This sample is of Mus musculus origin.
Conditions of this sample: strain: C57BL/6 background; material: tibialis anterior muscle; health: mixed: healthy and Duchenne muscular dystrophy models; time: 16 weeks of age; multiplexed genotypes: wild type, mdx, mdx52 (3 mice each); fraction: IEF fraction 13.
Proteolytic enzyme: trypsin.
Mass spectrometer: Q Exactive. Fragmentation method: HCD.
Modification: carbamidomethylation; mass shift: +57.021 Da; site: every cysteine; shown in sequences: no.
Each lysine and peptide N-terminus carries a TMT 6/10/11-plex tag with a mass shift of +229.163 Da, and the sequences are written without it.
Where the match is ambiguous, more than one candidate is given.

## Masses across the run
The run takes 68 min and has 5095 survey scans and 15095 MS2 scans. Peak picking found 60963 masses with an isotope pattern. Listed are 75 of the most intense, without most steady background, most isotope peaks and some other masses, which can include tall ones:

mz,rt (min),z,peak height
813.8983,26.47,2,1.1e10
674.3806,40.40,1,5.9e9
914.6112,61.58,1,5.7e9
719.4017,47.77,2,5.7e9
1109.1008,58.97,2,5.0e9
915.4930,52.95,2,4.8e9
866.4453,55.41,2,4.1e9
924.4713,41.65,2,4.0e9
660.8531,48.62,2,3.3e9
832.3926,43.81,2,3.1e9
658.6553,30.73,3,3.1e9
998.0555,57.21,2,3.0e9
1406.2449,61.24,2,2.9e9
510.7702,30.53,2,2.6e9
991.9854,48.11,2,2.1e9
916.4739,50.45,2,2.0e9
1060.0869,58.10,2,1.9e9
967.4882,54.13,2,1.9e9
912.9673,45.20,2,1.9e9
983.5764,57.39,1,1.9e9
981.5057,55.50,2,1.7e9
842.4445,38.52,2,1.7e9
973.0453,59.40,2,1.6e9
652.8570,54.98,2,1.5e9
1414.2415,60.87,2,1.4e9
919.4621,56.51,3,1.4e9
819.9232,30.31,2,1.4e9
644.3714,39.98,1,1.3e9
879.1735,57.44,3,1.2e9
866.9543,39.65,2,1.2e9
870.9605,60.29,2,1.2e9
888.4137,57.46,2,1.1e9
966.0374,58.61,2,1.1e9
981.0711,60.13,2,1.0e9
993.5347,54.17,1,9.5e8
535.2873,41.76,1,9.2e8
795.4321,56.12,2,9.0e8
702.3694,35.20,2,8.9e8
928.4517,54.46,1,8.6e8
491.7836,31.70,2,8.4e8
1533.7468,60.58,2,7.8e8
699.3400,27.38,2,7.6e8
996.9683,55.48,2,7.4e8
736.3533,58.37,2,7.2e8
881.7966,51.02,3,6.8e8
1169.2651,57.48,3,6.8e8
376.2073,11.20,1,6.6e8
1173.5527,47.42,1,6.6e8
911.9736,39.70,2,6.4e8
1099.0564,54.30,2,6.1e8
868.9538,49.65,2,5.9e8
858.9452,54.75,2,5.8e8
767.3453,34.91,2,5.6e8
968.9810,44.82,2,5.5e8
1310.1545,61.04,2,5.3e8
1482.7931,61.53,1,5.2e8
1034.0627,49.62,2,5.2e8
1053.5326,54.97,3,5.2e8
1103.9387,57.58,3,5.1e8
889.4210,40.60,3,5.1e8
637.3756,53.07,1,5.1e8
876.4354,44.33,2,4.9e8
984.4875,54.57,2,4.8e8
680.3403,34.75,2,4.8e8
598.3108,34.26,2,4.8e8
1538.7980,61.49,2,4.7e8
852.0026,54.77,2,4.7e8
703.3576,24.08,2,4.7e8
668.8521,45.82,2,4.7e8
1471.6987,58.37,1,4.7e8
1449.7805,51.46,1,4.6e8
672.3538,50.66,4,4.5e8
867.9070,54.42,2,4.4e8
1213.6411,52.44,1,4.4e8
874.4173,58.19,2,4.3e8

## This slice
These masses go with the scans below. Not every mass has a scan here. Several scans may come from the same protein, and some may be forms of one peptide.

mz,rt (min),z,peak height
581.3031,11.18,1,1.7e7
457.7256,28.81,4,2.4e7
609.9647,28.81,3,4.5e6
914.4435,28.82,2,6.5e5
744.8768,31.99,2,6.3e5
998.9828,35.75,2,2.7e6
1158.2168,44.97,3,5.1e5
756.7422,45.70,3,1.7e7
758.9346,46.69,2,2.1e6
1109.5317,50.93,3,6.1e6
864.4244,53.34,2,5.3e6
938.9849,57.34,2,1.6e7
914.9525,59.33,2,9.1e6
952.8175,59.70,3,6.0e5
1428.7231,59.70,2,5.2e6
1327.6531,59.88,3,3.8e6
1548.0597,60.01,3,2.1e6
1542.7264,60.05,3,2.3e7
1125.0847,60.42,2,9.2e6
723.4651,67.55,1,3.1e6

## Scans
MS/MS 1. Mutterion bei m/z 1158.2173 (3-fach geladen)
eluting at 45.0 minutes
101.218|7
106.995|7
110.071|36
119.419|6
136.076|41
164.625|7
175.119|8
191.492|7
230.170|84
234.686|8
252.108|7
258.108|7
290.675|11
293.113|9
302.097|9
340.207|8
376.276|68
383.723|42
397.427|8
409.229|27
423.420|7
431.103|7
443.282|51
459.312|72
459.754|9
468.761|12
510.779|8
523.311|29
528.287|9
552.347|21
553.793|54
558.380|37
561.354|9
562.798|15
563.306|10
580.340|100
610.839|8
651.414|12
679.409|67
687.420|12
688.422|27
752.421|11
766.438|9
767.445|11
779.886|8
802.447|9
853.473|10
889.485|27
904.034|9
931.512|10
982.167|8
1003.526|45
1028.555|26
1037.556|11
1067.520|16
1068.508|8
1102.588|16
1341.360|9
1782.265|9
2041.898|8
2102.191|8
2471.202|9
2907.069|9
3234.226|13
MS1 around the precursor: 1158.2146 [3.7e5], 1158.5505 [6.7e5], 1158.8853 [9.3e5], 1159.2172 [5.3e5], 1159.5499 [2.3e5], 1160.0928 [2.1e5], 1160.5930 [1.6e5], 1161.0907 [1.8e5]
Shortlist:
#1 VNHVSSTTSLGEDYEDDDLVNSDEVM(ox)K	90%
Source protein: Atlastin-2 (Atl2, Q6PA06)
Labelled peaks: 110.071 imm H, 136.076 imm Y, 230.170 cleaved tag, 252.108 int NH, 290.675 b3++, 293.113 int YE, 302.097 int GED, 340.207 b4++, 376.276 y1, 383.723 b5++, 443.282 b2, 459.312 y2-CH4SO, 468.761 b7-H2O++, 523.311 y2, 528.287 b8++, 552.347 a3, 558.380 y3-CH4SO, 562.798 b9-H2O++, 580.340 b3, 651.414 a4, 679.409 b4, 687.420 y4-CH4SO, 766.438 b5, 802.447 y5-CH4SO, 853.473 b6, 889.485 y6-CH4SO, 1003.526 y7-CH4SO, 1037.556 b8-H2O, 1067.520 y7, 1102.588 y8-CH4SO

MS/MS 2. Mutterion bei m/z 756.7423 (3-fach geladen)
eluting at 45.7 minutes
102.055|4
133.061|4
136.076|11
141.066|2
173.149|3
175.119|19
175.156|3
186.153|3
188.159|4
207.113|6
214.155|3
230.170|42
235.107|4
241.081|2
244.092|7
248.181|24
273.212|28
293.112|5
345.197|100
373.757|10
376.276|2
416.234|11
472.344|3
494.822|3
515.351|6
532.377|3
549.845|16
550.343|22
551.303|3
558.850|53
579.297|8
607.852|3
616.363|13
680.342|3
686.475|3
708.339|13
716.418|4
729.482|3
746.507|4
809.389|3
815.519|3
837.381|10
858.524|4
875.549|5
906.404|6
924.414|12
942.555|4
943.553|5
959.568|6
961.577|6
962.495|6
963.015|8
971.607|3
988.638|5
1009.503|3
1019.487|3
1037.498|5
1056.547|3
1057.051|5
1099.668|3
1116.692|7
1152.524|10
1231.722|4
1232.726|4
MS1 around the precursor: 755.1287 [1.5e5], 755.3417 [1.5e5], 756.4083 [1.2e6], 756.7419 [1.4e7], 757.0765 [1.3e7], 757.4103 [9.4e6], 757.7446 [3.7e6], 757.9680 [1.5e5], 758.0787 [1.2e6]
Shortlist: unassigned

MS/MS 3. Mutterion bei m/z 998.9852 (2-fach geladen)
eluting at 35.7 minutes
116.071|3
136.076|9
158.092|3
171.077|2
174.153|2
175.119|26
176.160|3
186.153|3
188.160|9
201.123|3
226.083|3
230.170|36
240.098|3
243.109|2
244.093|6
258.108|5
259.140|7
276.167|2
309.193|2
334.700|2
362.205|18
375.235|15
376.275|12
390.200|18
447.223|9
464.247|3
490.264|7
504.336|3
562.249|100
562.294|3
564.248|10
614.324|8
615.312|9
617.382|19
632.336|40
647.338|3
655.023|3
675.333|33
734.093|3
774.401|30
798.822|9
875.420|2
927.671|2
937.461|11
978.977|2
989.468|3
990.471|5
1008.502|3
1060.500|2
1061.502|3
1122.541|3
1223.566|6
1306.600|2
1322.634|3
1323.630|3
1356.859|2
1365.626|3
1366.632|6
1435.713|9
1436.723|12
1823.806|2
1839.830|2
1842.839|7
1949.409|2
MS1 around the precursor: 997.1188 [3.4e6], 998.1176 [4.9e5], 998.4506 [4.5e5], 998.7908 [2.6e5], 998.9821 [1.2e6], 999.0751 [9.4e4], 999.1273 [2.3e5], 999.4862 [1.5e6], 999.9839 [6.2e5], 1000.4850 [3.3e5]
Shortlist:
#1 CGDIVYANQDQEVTR	99%
Source protein: CMRF35-like molecule 9 (Cd300lg, Q1ERP8)
Labelled peaks: 136.076 imm Y, 158.092 y1-NH3, 175.119 y1, 201.123 int VT, 230.170 cleaved tag, 240.098 int QE-H2O, 243.109 int NQ, 244.093 int QD, 258.108 int QE, 259.140 y2-NH3, 276.167 y2, 362.205 a1, 375.235 y3, 390.200 b1, 447.223 b2, 562.249 b3, 614.324 y5-H2O, 615.312 y5-NH3, 632.336 y5, 647.338 a4, 675.333 b4, 774.401 b5, 875.420 y7, 937.461 b6, 989.468 y8, 990.471 prec-NH3++, 1008.502 b7, 1060.500 y9, 1061.502 y9 isotope, 1122.541 b8, 1223.566 y10, 1322.634 y11, 1323.630 y11 isotope, 1365.626 b10, 1435.713 y12, 1436.723 y12 isotope

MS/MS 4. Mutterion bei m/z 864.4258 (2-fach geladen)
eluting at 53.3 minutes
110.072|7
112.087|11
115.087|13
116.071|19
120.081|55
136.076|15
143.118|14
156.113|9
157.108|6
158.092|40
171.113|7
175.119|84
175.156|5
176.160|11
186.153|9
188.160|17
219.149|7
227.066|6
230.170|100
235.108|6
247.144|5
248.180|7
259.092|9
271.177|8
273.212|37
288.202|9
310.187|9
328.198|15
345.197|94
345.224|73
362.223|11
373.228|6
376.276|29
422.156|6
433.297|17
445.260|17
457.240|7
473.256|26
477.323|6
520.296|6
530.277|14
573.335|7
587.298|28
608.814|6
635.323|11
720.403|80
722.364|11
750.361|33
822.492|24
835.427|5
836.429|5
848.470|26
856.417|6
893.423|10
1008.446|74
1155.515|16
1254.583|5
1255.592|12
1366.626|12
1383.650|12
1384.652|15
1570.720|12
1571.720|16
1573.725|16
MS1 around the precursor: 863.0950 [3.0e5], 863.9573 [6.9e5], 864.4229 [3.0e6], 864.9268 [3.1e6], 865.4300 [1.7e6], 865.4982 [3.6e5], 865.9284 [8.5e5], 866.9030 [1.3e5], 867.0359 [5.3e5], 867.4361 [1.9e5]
Shortlist:
#1 DQGGYE(me)DFVEGLR	90%
Source protein: Myosin light chain 1/3, skeletal muscle isoform (Myl1, P05977)
Labelled peaks: 112.087 imm R-NH3, 120.081 imm F, 136.076 imm Y, 143.118 int GL-CO, 157.108 y1-H2O, 158.092 y1-NH3, 171.113 int GL, 175.119 y1, 219.149 int FV-CO, 230.170 cleaved tag, 247.144 int FV, 259.092 int E(me)D, 271.177 y2-NH3, 288.202 y2, 328.198 y3-NH3, 345.197 b1, 345.224 y3, 422.156 int YE(me)D, 445.260 a2, 457.240 y4-NH3, 473.256 b2, 530.277 b3, 573.335 y5, 587.298 b4, 720.403 y6, 722.364 a5, 750.361 b5, 835.427 y7, 836.429 y7 isotope, 893.423 b6, 1008.446 b7, 1155.515 b8, 1254.583 b9, 1255.592 y11

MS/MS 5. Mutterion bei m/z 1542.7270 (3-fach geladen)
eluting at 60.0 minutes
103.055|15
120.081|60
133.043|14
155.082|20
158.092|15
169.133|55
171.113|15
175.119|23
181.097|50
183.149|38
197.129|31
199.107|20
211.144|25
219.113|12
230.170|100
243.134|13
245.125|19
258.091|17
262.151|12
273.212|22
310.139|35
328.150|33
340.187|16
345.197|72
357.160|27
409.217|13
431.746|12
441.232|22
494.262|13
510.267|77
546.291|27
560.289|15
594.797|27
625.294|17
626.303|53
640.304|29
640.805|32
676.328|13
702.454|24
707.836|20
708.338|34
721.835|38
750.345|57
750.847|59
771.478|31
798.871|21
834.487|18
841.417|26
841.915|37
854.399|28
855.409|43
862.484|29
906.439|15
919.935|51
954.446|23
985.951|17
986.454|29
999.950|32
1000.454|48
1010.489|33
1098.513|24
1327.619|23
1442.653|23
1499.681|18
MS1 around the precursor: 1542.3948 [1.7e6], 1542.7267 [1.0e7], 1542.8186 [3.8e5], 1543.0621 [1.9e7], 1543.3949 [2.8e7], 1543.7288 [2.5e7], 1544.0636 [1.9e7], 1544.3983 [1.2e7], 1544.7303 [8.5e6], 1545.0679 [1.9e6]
Shortlist:
#1 DKCPCCYGPLECPVFPTELAFALDTSEGVTQDTFSR	98%
Source protein: Collagen alpha-3(VI) chain (Col6a3, E9PWQ3)
Labelled peaks: 120.081 imm F, 133.043 imm C(cam), 155.082 int GP, 158.092 y1-NH3, 169.133 int PV-CO, 171.113 int PT-CO, 175.119 y1, 181.097 int PT-H2O, 183.149 int PL-CO, 197.129 int PV, 199.107 int PT, 211.144 int PL, 219.113 int AF, 230.170 cleaved tag, 243.134 int LE, 245.125 y2-NH3, 258.091 int CP, 262.151 y2, 310.139 int PTE-H2O, 328.150 int PTE, 340.187 int PLE, 345.197 b1, 357.160 int CPV, 409.217 y3, 431.746 b3++, 441.232 int PTEL, 510.267 y4, 560.289 b5++, 625.294 y5, 640.304 b6++, 640.805 b6++ isotope, 702.454 b2, 721.835 b7++, 750.345 b8++, 750.847 b8++ isotope, 798.871 b9++, 834.487 a3, 854.399 y7, 855.409 b10++, 862.484 b3, 919.935 b11++, 999.950 b12++, 1000.454 b12++ isotope, 1010.489 y9, 1327.619 y12, 1442.653 b7, 1499.681 b8

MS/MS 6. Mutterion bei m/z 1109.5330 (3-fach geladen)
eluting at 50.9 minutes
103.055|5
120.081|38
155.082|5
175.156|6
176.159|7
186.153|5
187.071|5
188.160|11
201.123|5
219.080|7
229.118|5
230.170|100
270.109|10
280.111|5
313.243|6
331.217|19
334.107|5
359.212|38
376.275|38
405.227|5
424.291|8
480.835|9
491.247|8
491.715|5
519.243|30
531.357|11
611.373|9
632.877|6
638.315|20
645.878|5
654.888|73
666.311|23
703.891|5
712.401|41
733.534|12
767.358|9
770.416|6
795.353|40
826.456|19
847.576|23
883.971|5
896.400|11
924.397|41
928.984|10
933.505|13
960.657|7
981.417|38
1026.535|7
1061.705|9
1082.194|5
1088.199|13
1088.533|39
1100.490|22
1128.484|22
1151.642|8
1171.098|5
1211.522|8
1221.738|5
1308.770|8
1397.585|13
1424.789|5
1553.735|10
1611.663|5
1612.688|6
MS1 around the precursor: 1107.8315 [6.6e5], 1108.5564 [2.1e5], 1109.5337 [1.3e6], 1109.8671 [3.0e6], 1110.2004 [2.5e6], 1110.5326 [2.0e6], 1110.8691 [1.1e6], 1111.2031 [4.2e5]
Shortlist:
#1 ECFEEGFM(ox)ADVDLDDSCTLNKK	99%
Source protein: Threonine--tRNA ligase 2, cytoplasmic (Tars3, Q8BLY2)
Labelled peaks: 120.081 imm F, 187.071 int EG, 201.123 int DL-CO, 219.080 int M(ox)A, 229.118 int DL, 230.170 cleaved tag, 331.217 a1, 334.107 int M(ox)AD, 359.212 b1, 376.275 y1, 424.291 y3++, 480.835 y4++, 491.247 a2, 519.243 b2, 531.357 y5++, 611.373 y6++, 638.315 a3, 645.878 y7-H2O++, 654.888 y7++, 666.311 b3, 703.891 y8-NH3++, 712.401 y8++, 733.534 y2, 767.358 a4, 795.353 b4, 826.456 y10++, 847.576 y3, 883.971 y11++, 896.400 a5, 924.397 b5, 933.505 y12++, 960.657 y4, 981.417 b6, 1026.535 y14++, 1061.705 y5, 1088.199 prec-CH4SO+++, 1088.533 prec-CH4SO+++ isotope, 1100.490 a7, 1128.484 b7, 1211.522 b8-CH4SO, 1221.738 y6, 1308.770 y7, 1397.585 b10-CH4SO

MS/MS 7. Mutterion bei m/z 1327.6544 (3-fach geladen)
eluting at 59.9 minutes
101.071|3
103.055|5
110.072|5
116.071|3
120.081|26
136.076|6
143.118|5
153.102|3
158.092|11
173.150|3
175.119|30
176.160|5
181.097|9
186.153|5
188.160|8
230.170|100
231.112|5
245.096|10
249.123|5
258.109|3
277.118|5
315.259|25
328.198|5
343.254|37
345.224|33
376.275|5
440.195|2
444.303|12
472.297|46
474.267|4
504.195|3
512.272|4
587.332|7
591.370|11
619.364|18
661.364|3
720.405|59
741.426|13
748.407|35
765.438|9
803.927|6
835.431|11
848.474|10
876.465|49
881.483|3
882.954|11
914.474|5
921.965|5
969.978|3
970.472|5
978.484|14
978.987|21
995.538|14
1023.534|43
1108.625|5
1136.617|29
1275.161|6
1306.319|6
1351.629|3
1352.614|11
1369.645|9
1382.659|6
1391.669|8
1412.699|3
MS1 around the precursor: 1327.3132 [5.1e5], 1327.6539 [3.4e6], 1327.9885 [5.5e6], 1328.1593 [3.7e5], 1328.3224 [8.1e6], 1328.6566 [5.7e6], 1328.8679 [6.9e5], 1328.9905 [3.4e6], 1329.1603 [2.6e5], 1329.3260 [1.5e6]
Compared with scan 4, this peptide measures about 2253.10 Da heavier. The peaks in common include scan 4's y1, y3, y6 and y7.
Shortlist:
#1 IEFEQFLPM(ox)MQAISN(deam)NKDQGGYEDFVEGLR	65%
#2 IEFEQFLPM(ox)MQAISNNKDQGGYEDFVEGLR at M+1	10%
#3 IEFEQFLPM(ox)MQ(deam)AISNNKDQGGYEDFVEGLR	10%
#4 IEFEQFLPM(ox)MQAISNN(deam)KDQGGYEDFVEGLR	5%
Source protein: Myosin light chain 1/3, skeletal muscle isoform (Myl1, P05977)
Labelled peaks, assuming the first: 101.071 imm Q, 120.081 imm F, 136.076 imm Y, 158.092 y1-NH3, 175.119 y1, 230.170 cleaved tag, 245.096 int PM(ox), 249.123 int EF-CO, 258.109 int EQ, 277.118 int EF, 315.259 a1, 328.198 y3-NH3, 343.254 b1, 345.224 y3, 444.303 a2, 472.297 b2, 474.267 y4, 504.195 int PM(ox)MQ, 587.332 int N(deam)NK, 591.370 a3, 619.364 b3, 720.405 y6, 748.407 b4, 835.431 y7, 848.474 a5, 876.465 b5, 969.978 y15-NH3++, 970.472 y15-NH3++ isotope, 978.484 y15++, 978.987 y15++ isotope, 995.538 a6, 1023.534 b6, 1108.625 a7, 1136.617 b7, 1306.319 prec-CH4SO+++, 1351.629 y12-H2O, 1352.614 y12-NH3, 1369.645 y12

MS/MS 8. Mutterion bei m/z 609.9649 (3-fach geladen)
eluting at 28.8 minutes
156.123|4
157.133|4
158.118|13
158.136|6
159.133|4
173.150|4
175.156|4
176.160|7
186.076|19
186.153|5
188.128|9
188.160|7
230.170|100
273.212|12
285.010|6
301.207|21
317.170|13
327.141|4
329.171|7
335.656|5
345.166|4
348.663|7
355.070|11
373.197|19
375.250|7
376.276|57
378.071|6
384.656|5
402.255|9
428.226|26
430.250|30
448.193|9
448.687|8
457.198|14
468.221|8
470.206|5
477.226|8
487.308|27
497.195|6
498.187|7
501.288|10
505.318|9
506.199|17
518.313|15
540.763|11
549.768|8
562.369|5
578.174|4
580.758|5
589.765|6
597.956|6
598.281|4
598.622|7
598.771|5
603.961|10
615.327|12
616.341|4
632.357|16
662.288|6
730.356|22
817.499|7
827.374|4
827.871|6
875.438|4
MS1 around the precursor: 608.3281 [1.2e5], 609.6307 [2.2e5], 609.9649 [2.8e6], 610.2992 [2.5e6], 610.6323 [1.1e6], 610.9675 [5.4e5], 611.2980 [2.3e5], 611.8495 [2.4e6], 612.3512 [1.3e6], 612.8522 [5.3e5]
Shortlist:
#1 AEANDQDAIQEK and a calcium ion in place of two protons (+37.947 Da), position not fixed by the fragments	90%
Source protein: Myotilin (Myot, Q9JIF9)
Labelled peaks: 230.170 cleaved tag, 273.212 a1, 301.207 b1, 376.276 y1, 402.255 a2, 430.250 b2, 477.226 y6-NH3++, 487.308 y2-H2O, 501.288 b3, 505.318 y2, 540.763 y7-H2O++, 549.768 y7++, 598.281 y8-H2O++, 598.771 y8-NH3++, 603.961 prec-H2O+++, 615.327 b4, 730.356 b5, 817.499 y5

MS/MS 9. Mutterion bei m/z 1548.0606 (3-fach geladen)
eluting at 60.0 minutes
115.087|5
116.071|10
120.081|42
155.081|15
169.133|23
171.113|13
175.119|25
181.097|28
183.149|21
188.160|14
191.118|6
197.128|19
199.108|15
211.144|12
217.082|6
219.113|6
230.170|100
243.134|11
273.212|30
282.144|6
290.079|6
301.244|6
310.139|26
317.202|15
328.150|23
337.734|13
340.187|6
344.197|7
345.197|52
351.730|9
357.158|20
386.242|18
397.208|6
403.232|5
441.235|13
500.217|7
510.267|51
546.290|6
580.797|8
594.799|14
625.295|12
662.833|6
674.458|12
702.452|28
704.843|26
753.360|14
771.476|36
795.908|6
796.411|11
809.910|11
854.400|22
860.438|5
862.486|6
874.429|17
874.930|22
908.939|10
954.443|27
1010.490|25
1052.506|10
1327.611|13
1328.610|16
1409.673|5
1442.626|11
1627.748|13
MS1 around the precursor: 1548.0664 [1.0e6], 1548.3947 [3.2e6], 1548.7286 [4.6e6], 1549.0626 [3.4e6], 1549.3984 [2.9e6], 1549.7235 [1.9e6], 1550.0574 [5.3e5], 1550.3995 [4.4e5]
Shortlist:
#1 DKCP(ox)CCYGPLECPVFPTELAFALDTSEGVTQDTFSR	10%
#2 DKCPCCYGP(ox)LECPVFPTELAFALDTSEGVTQDTFSR	10%
#3 DKCPCCYGPLECP(ox)VFPTELAFALDTSEGVTQDTFSR	10%
#4 DKCPCCYGPLECPVFP(ox)TELAFALDTSEGVTQDTFSR	10%
The site of the modification is ambiguous.
Source protein: Collagen alpha-3(VI) chain (Col6a3, E9PWQ3), if the peptide is right
Labelled peaks, assuming the first: 120.081 imm F, 175.119 y1, 230.170 cleaved tag, 310.139 int PTE-H2O, 317.202 a1, 328.150 int PTE, 340.187 int PLE, 344.197 int PVF, 345.197 b1, 351.730 b2++, 357.158 int CPV, 397.208 int GPLE, 403.232 int LAFA, 441.235 int PTEL, 500.217 int PLEC, 510.267 y4, 625.295 y5, 674.458 a2, 702.452 b2, 854.400 y7, 862.486 b3, 1010.490 y9, 1327.611 y12, 1328.610 y12 isotope, 1442.626 y13

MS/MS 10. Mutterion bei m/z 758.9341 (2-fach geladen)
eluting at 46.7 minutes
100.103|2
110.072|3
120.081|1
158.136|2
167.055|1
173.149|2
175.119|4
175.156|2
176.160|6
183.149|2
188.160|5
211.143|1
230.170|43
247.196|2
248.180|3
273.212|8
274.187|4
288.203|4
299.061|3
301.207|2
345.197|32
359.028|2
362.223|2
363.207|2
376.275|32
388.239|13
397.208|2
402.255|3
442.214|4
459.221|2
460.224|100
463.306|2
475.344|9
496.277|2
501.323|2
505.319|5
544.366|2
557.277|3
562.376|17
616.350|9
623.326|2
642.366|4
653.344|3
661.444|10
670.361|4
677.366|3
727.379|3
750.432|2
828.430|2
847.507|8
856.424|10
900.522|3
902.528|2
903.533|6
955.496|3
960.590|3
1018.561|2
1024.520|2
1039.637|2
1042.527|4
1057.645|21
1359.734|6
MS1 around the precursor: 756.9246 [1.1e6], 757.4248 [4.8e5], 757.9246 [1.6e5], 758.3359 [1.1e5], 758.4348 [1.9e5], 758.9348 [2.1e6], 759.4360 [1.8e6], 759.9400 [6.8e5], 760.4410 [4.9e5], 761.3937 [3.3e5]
Shortlist:
#1 DDPLGEVSVK	99%
Source protein: Hemicentin-2 (Hmcn2, A2AJ76)
Labelled peaks: 183.149 int PL-CO, 211.143 int PL, 230.170 cleaved tag, 345.197 b1, 376.275 y1, 397.208 int PLGE, 442.214 b2-H2O, 460.224 b2, 475.344 y2, 496.277 int PLGEV, 544.366 y3-H2O, 557.277 b3, 562.376 y3, 642.366 a4, 661.444 y4, 670.361 b4, 727.379 b5, 828.430 a6, 847.507 y6, 856.424 b6, 955.496 b7, 960.590 y7, 1024.520 b8-H2O, 1039.637 y8-H2O, 1042.527 b8, 1057.645 y8

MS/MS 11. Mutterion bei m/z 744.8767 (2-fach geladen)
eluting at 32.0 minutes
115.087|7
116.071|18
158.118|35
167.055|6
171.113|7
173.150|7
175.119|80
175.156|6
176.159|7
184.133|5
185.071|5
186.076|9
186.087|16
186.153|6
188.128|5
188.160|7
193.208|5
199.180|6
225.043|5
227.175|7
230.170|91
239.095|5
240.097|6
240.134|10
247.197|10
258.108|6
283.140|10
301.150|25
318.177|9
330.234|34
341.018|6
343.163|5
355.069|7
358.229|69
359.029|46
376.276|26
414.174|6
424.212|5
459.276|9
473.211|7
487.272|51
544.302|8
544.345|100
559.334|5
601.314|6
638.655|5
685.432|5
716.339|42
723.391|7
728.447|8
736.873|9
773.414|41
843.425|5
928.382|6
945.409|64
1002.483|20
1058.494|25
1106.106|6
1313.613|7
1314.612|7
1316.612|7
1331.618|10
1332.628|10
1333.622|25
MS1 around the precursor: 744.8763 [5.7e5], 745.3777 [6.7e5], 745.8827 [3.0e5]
Shortlist:
#1 QEGGDNDLIE(me)R	90%
Source protein: Adenylosuccinate lyase (Adsl, P54822)
Labelled peaks: 175.119 y1, 199.180 int LI-CO, 227.175 int LI, 230.170 cleaved tag, 301.150 y2-NH3, 318.177 y2, 330.234 a1, 343.163 int NDL, 358.229 b1, 459.276 a2, 487.272 b2, 544.345 y4, 601.314 b4, 716.339 b5, 773.414 y6, 928.382 b7-NH3, 945.409 b7, 1002.483 y9, 1058.494 b8

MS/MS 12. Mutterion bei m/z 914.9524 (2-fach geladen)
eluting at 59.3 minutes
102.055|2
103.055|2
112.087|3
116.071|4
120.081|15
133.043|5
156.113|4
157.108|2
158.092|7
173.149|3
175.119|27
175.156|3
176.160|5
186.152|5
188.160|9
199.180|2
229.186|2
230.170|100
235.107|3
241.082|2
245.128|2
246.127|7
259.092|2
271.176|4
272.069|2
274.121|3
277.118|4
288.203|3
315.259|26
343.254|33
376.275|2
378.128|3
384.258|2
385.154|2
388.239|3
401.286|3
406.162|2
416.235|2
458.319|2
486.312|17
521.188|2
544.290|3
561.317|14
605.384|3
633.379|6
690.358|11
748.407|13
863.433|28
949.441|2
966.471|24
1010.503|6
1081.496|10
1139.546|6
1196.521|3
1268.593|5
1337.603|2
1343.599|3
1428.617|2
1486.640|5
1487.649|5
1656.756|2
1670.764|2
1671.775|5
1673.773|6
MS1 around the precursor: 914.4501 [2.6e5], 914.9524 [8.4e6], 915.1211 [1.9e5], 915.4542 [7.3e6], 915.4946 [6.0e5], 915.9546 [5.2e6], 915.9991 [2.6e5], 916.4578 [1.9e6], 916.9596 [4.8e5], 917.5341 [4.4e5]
Shortlist:
#1 IE(me)FDDFEECLLR	90%
Source protein: NADH dehydrogenase [ubiquinone] iron-sulfur protein 5 (Ndufs5, Q99LY9)
Labelled peaks: 102.055 imm E, 112.087 imm R-NH3, 120.081 imm F, 133.043 imm C(cam), 157.108 y1-H2O, 158.092 y1-NH3, 175.119 y1, 230.170 cleaved tag, 241.082 int EE-H2O, 246.127 int CL-CO, 259.092 int EE, 271.176 y2-NH3, 274.121 int CL, 277.118 int FE, 288.203 y2, 315.259 a1, 343.254 b1, 378.128 int FDD, 384.258 y3-NH3, 401.286 y3, 406.162 int E(me)FD, 458.319 a2, 486.312 b2, 521.188 int E(me)FDD, 544.290 y4-NH3, 561.317 y4, 605.384 a3, 633.379 b3, 690.358 y5, 748.407 b4, 863.433 b5, 949.441 y7-NH3, 966.471 y7, 1010.503 b6, 1081.496 y8, 1139.546 b7, 1196.521 y9, 1268.593 b8, 1343.599 y10, 1428.617 b9, 1486.640 y11, 1487.649 y11 isotope

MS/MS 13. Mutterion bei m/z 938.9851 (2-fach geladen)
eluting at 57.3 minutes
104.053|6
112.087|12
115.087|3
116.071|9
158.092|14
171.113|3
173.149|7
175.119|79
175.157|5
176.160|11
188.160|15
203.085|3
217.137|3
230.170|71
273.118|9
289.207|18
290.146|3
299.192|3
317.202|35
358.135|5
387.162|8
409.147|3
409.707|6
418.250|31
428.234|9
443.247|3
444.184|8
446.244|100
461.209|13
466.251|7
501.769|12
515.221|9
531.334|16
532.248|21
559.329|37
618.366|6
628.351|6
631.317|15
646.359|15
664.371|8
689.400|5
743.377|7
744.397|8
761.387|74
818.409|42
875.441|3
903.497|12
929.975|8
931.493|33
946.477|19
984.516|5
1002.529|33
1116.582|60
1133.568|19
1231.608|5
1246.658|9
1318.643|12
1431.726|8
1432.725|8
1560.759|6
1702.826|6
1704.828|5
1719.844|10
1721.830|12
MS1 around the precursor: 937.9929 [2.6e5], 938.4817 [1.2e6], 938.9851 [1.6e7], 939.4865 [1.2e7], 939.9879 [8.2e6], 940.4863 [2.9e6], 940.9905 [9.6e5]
Shortlist:
#1 SELSDGIAMLVAGNDR	99%
Source protein: Tripartite motif-containing protein 54 (Trim54, Q9ERP3)
Labelled peaks: 104.053 imm M, 112.087 imm R-NH3, 158.092 y1-NH3, 171.113 int GI, 175.119 y1, 203.085 int AM, 230.170 cleaved tag, 273.118 y2-NH3, 289.207 a1, 290.146 y2, 317.202 b1, 358.135 int AGND, 387.162 y3-NH3, 418.250 a2, 428.234 b2-H2O, 444.184 y4-NH3, 446.244 b2, 461.209 y4, 515.221 y5-NH3, 531.334 a3, 532.248 y5, 559.329 b3, 618.366 a4, 628.351 b4-H2O, 631.317 y6, 646.359 b4, 743.377 b5-H2O, 744.397 y7, 761.387 b5, 818.409 b6, 875.441 y8, 903.497 a7, 929.975 prec-H2O++, 931.493 b7, 946.477 y9, 984.516 b8-H2O, 1002.529 b8, 1116.582 y11, 1133.568 b9, 1231.608 y12, 1246.658 b10, 1318.643 y13, 1431.726 y14, 1432.725 y14 isotope, 1560.759 y15

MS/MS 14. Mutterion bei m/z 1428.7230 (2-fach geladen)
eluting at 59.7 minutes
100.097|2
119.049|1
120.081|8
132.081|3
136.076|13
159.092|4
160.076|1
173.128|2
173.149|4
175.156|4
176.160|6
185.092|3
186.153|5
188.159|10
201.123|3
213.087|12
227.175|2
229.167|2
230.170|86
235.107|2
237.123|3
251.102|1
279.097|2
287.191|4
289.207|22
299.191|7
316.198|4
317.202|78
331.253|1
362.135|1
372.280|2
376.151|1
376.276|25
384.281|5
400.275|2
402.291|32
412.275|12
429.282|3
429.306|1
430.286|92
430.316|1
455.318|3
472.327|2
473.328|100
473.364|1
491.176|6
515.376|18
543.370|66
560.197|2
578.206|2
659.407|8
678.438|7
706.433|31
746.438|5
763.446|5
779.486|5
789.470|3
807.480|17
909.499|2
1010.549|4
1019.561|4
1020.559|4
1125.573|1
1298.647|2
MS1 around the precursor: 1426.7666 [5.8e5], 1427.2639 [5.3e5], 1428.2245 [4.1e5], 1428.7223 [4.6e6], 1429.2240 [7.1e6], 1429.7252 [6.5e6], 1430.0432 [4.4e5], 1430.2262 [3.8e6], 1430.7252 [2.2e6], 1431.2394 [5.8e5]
Shortlist:
#1 SLIYTPDYDSFSLDTYSWPK	99%
Source protein: NADP-dependent malic enzyme, mitochondrial (Me3, Q8BMF3)
Labelled peaks: 120.081 imm F, 136.076 imm Y, 159.092 imm W, 173.128 int SL-CO, 185.092 int PD-CO, 201.123 int SL, 213.087 int PD, 227.175 int LI, 230.170 cleaved tag, 235.107 int SF, 251.102 int YS, 279.097 int DY, 289.207 a1, 317.202 b1, 376.151 int PDY, 376.276 y1, 402.291 a2, 412.275 b2-H2O, 430.286 b2, 455.318 y2-H2O, 473.328 y2, 491.176 int PDYD, 515.376 a3, 543.370 b3, 578.206 int PDYDS, 659.407 y3, 678.438 a4, 706.433 b4, 746.438 y4, 779.486 a5, 789.470 b5-H2O, 807.480 b5, 909.499 y5, 1010.549 y6, 1019.561 b7, 1020.559 b7 isotope, 1125.573 y7

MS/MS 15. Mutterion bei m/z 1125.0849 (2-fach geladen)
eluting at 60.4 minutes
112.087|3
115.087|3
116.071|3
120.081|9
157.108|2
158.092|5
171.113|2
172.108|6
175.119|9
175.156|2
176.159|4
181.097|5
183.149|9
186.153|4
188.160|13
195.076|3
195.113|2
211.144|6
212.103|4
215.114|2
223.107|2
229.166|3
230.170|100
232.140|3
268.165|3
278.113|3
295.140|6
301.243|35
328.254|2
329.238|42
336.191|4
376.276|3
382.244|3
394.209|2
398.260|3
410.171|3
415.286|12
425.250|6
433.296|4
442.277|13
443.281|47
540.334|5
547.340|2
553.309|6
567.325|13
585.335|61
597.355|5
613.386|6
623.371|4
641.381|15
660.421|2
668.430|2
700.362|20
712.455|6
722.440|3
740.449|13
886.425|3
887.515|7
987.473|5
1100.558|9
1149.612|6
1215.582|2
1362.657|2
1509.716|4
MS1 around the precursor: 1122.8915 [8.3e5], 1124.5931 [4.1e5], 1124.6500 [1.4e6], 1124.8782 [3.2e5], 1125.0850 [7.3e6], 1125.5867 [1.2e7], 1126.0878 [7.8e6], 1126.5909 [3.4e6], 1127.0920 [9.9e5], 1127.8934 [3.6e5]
Shortlist:
#1 VNPTVFFDITADDE(me)PLGR	90%
Source protein: Peptidyl-prolyl cis-trans isomerase A (Ppia, P17742)
Labelled peaks: 112.087 imm R-NH3, 120.081 imm F, 157.108 y1-H2O, 158.092 y1-NH3, 171.113 int LG, 175.119 y1, 183.149 int PL-CO, 211.144 int PL, 212.103 int NP, 215.114 y2-NH3, 230.170 cleaved tag, 232.140 y2, 268.165 int PLG, 301.243 a1, 329.238 b1, 410.171 int FFD, 415.286 a2, 425.250 y4-NH3, 442.277 y4, 443.281 b2, 540.334 b3, 567.325 y5-H2O, 585.335 y5, 613.386 a4, 623.371 b4-H2O, 641.381 b4, 700.362 y6, 712.455 a5, 722.440 b5-H2O, 740.449 b5, 886.425 y8, 887.515 b6, 987.473 y9, 1100.558 y10, 1149.612 b8, 1215.582 y11, 1362.657 y12, 1509.716 y13

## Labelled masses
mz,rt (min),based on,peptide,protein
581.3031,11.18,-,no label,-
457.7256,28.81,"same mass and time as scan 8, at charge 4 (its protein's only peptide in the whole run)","AEANDQDAIQEK plus a calcium ion in place of two protons (+37.947 Da), site not determined",Myot (rests on one peptide)
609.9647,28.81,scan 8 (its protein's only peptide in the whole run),AEANDQDAIQEK with a calcium ion in place of two protons (+37.947 Da); the site is not settled,Myot (rests on one peptide)
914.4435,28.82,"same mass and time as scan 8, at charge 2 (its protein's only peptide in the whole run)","AEANDQDAIQEK, carrying a calcium ion in place of two protons (+37.947 Da) at an undetermined site",Myot (rests on one peptide)
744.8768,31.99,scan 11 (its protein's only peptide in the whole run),QEGGDNDLIE(me)R,Adsl (rests on one peptide)
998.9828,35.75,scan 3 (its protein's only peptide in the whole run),CGDIVYANQDQEVTR,Cd300lg (rests on one peptide)
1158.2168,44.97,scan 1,VNHVSSTTSLGEDYEDDDLVNSDEVM(ox)K,Atl2
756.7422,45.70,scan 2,no label,-
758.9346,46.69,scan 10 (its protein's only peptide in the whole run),DDPLGEVSVK,Hmcn2 (rests on one peptide)
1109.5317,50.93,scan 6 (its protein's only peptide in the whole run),ECFEEGFM(ox)ADVDLDDSCTLNKK,Tars3 (rests on one peptide)
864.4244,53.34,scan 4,DQGGYE(me)DFVEGLR,Myl1
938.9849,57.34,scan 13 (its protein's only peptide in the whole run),SELSDGIAMLVAGNDR,Trim54 (rests on one peptide)
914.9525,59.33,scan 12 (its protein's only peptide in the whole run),IE(me)FDDFEECLLR,Ndufs5 (rests on one peptide)
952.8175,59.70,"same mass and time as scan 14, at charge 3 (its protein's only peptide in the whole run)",SLIYTPDYDSFSLDTYSWPK,Me3 (rests on one peptide)
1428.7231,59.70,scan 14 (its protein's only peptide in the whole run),SLIYTPDYDSFSLDTYSWPK,Me3 (rests on one peptide)
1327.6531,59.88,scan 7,IEFEQFLPM(ox)MQAISN(deam)NKDQGGYEDFVEGLR (modification uncertain),Myl1
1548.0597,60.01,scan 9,DKCP(ox)CCYGPLECPVFPTELAFALDTSEGVTQDTFSR (only a guess),"Col6a3, if the peptide is right"
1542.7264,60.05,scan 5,DKCPCCYGPLECPVFPTELAFALDTSEGVTQDTFSR,Col6a3
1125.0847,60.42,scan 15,VNPTVFFDITADDE(me)PLGR,Ppia
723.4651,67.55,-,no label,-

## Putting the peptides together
- Scans 4 and 7: 2 peptides of Myosin light chain 1/3, skeletal muscle isoform (Myl1, P05977). These scans cover residues 102-131 of its 188 residues.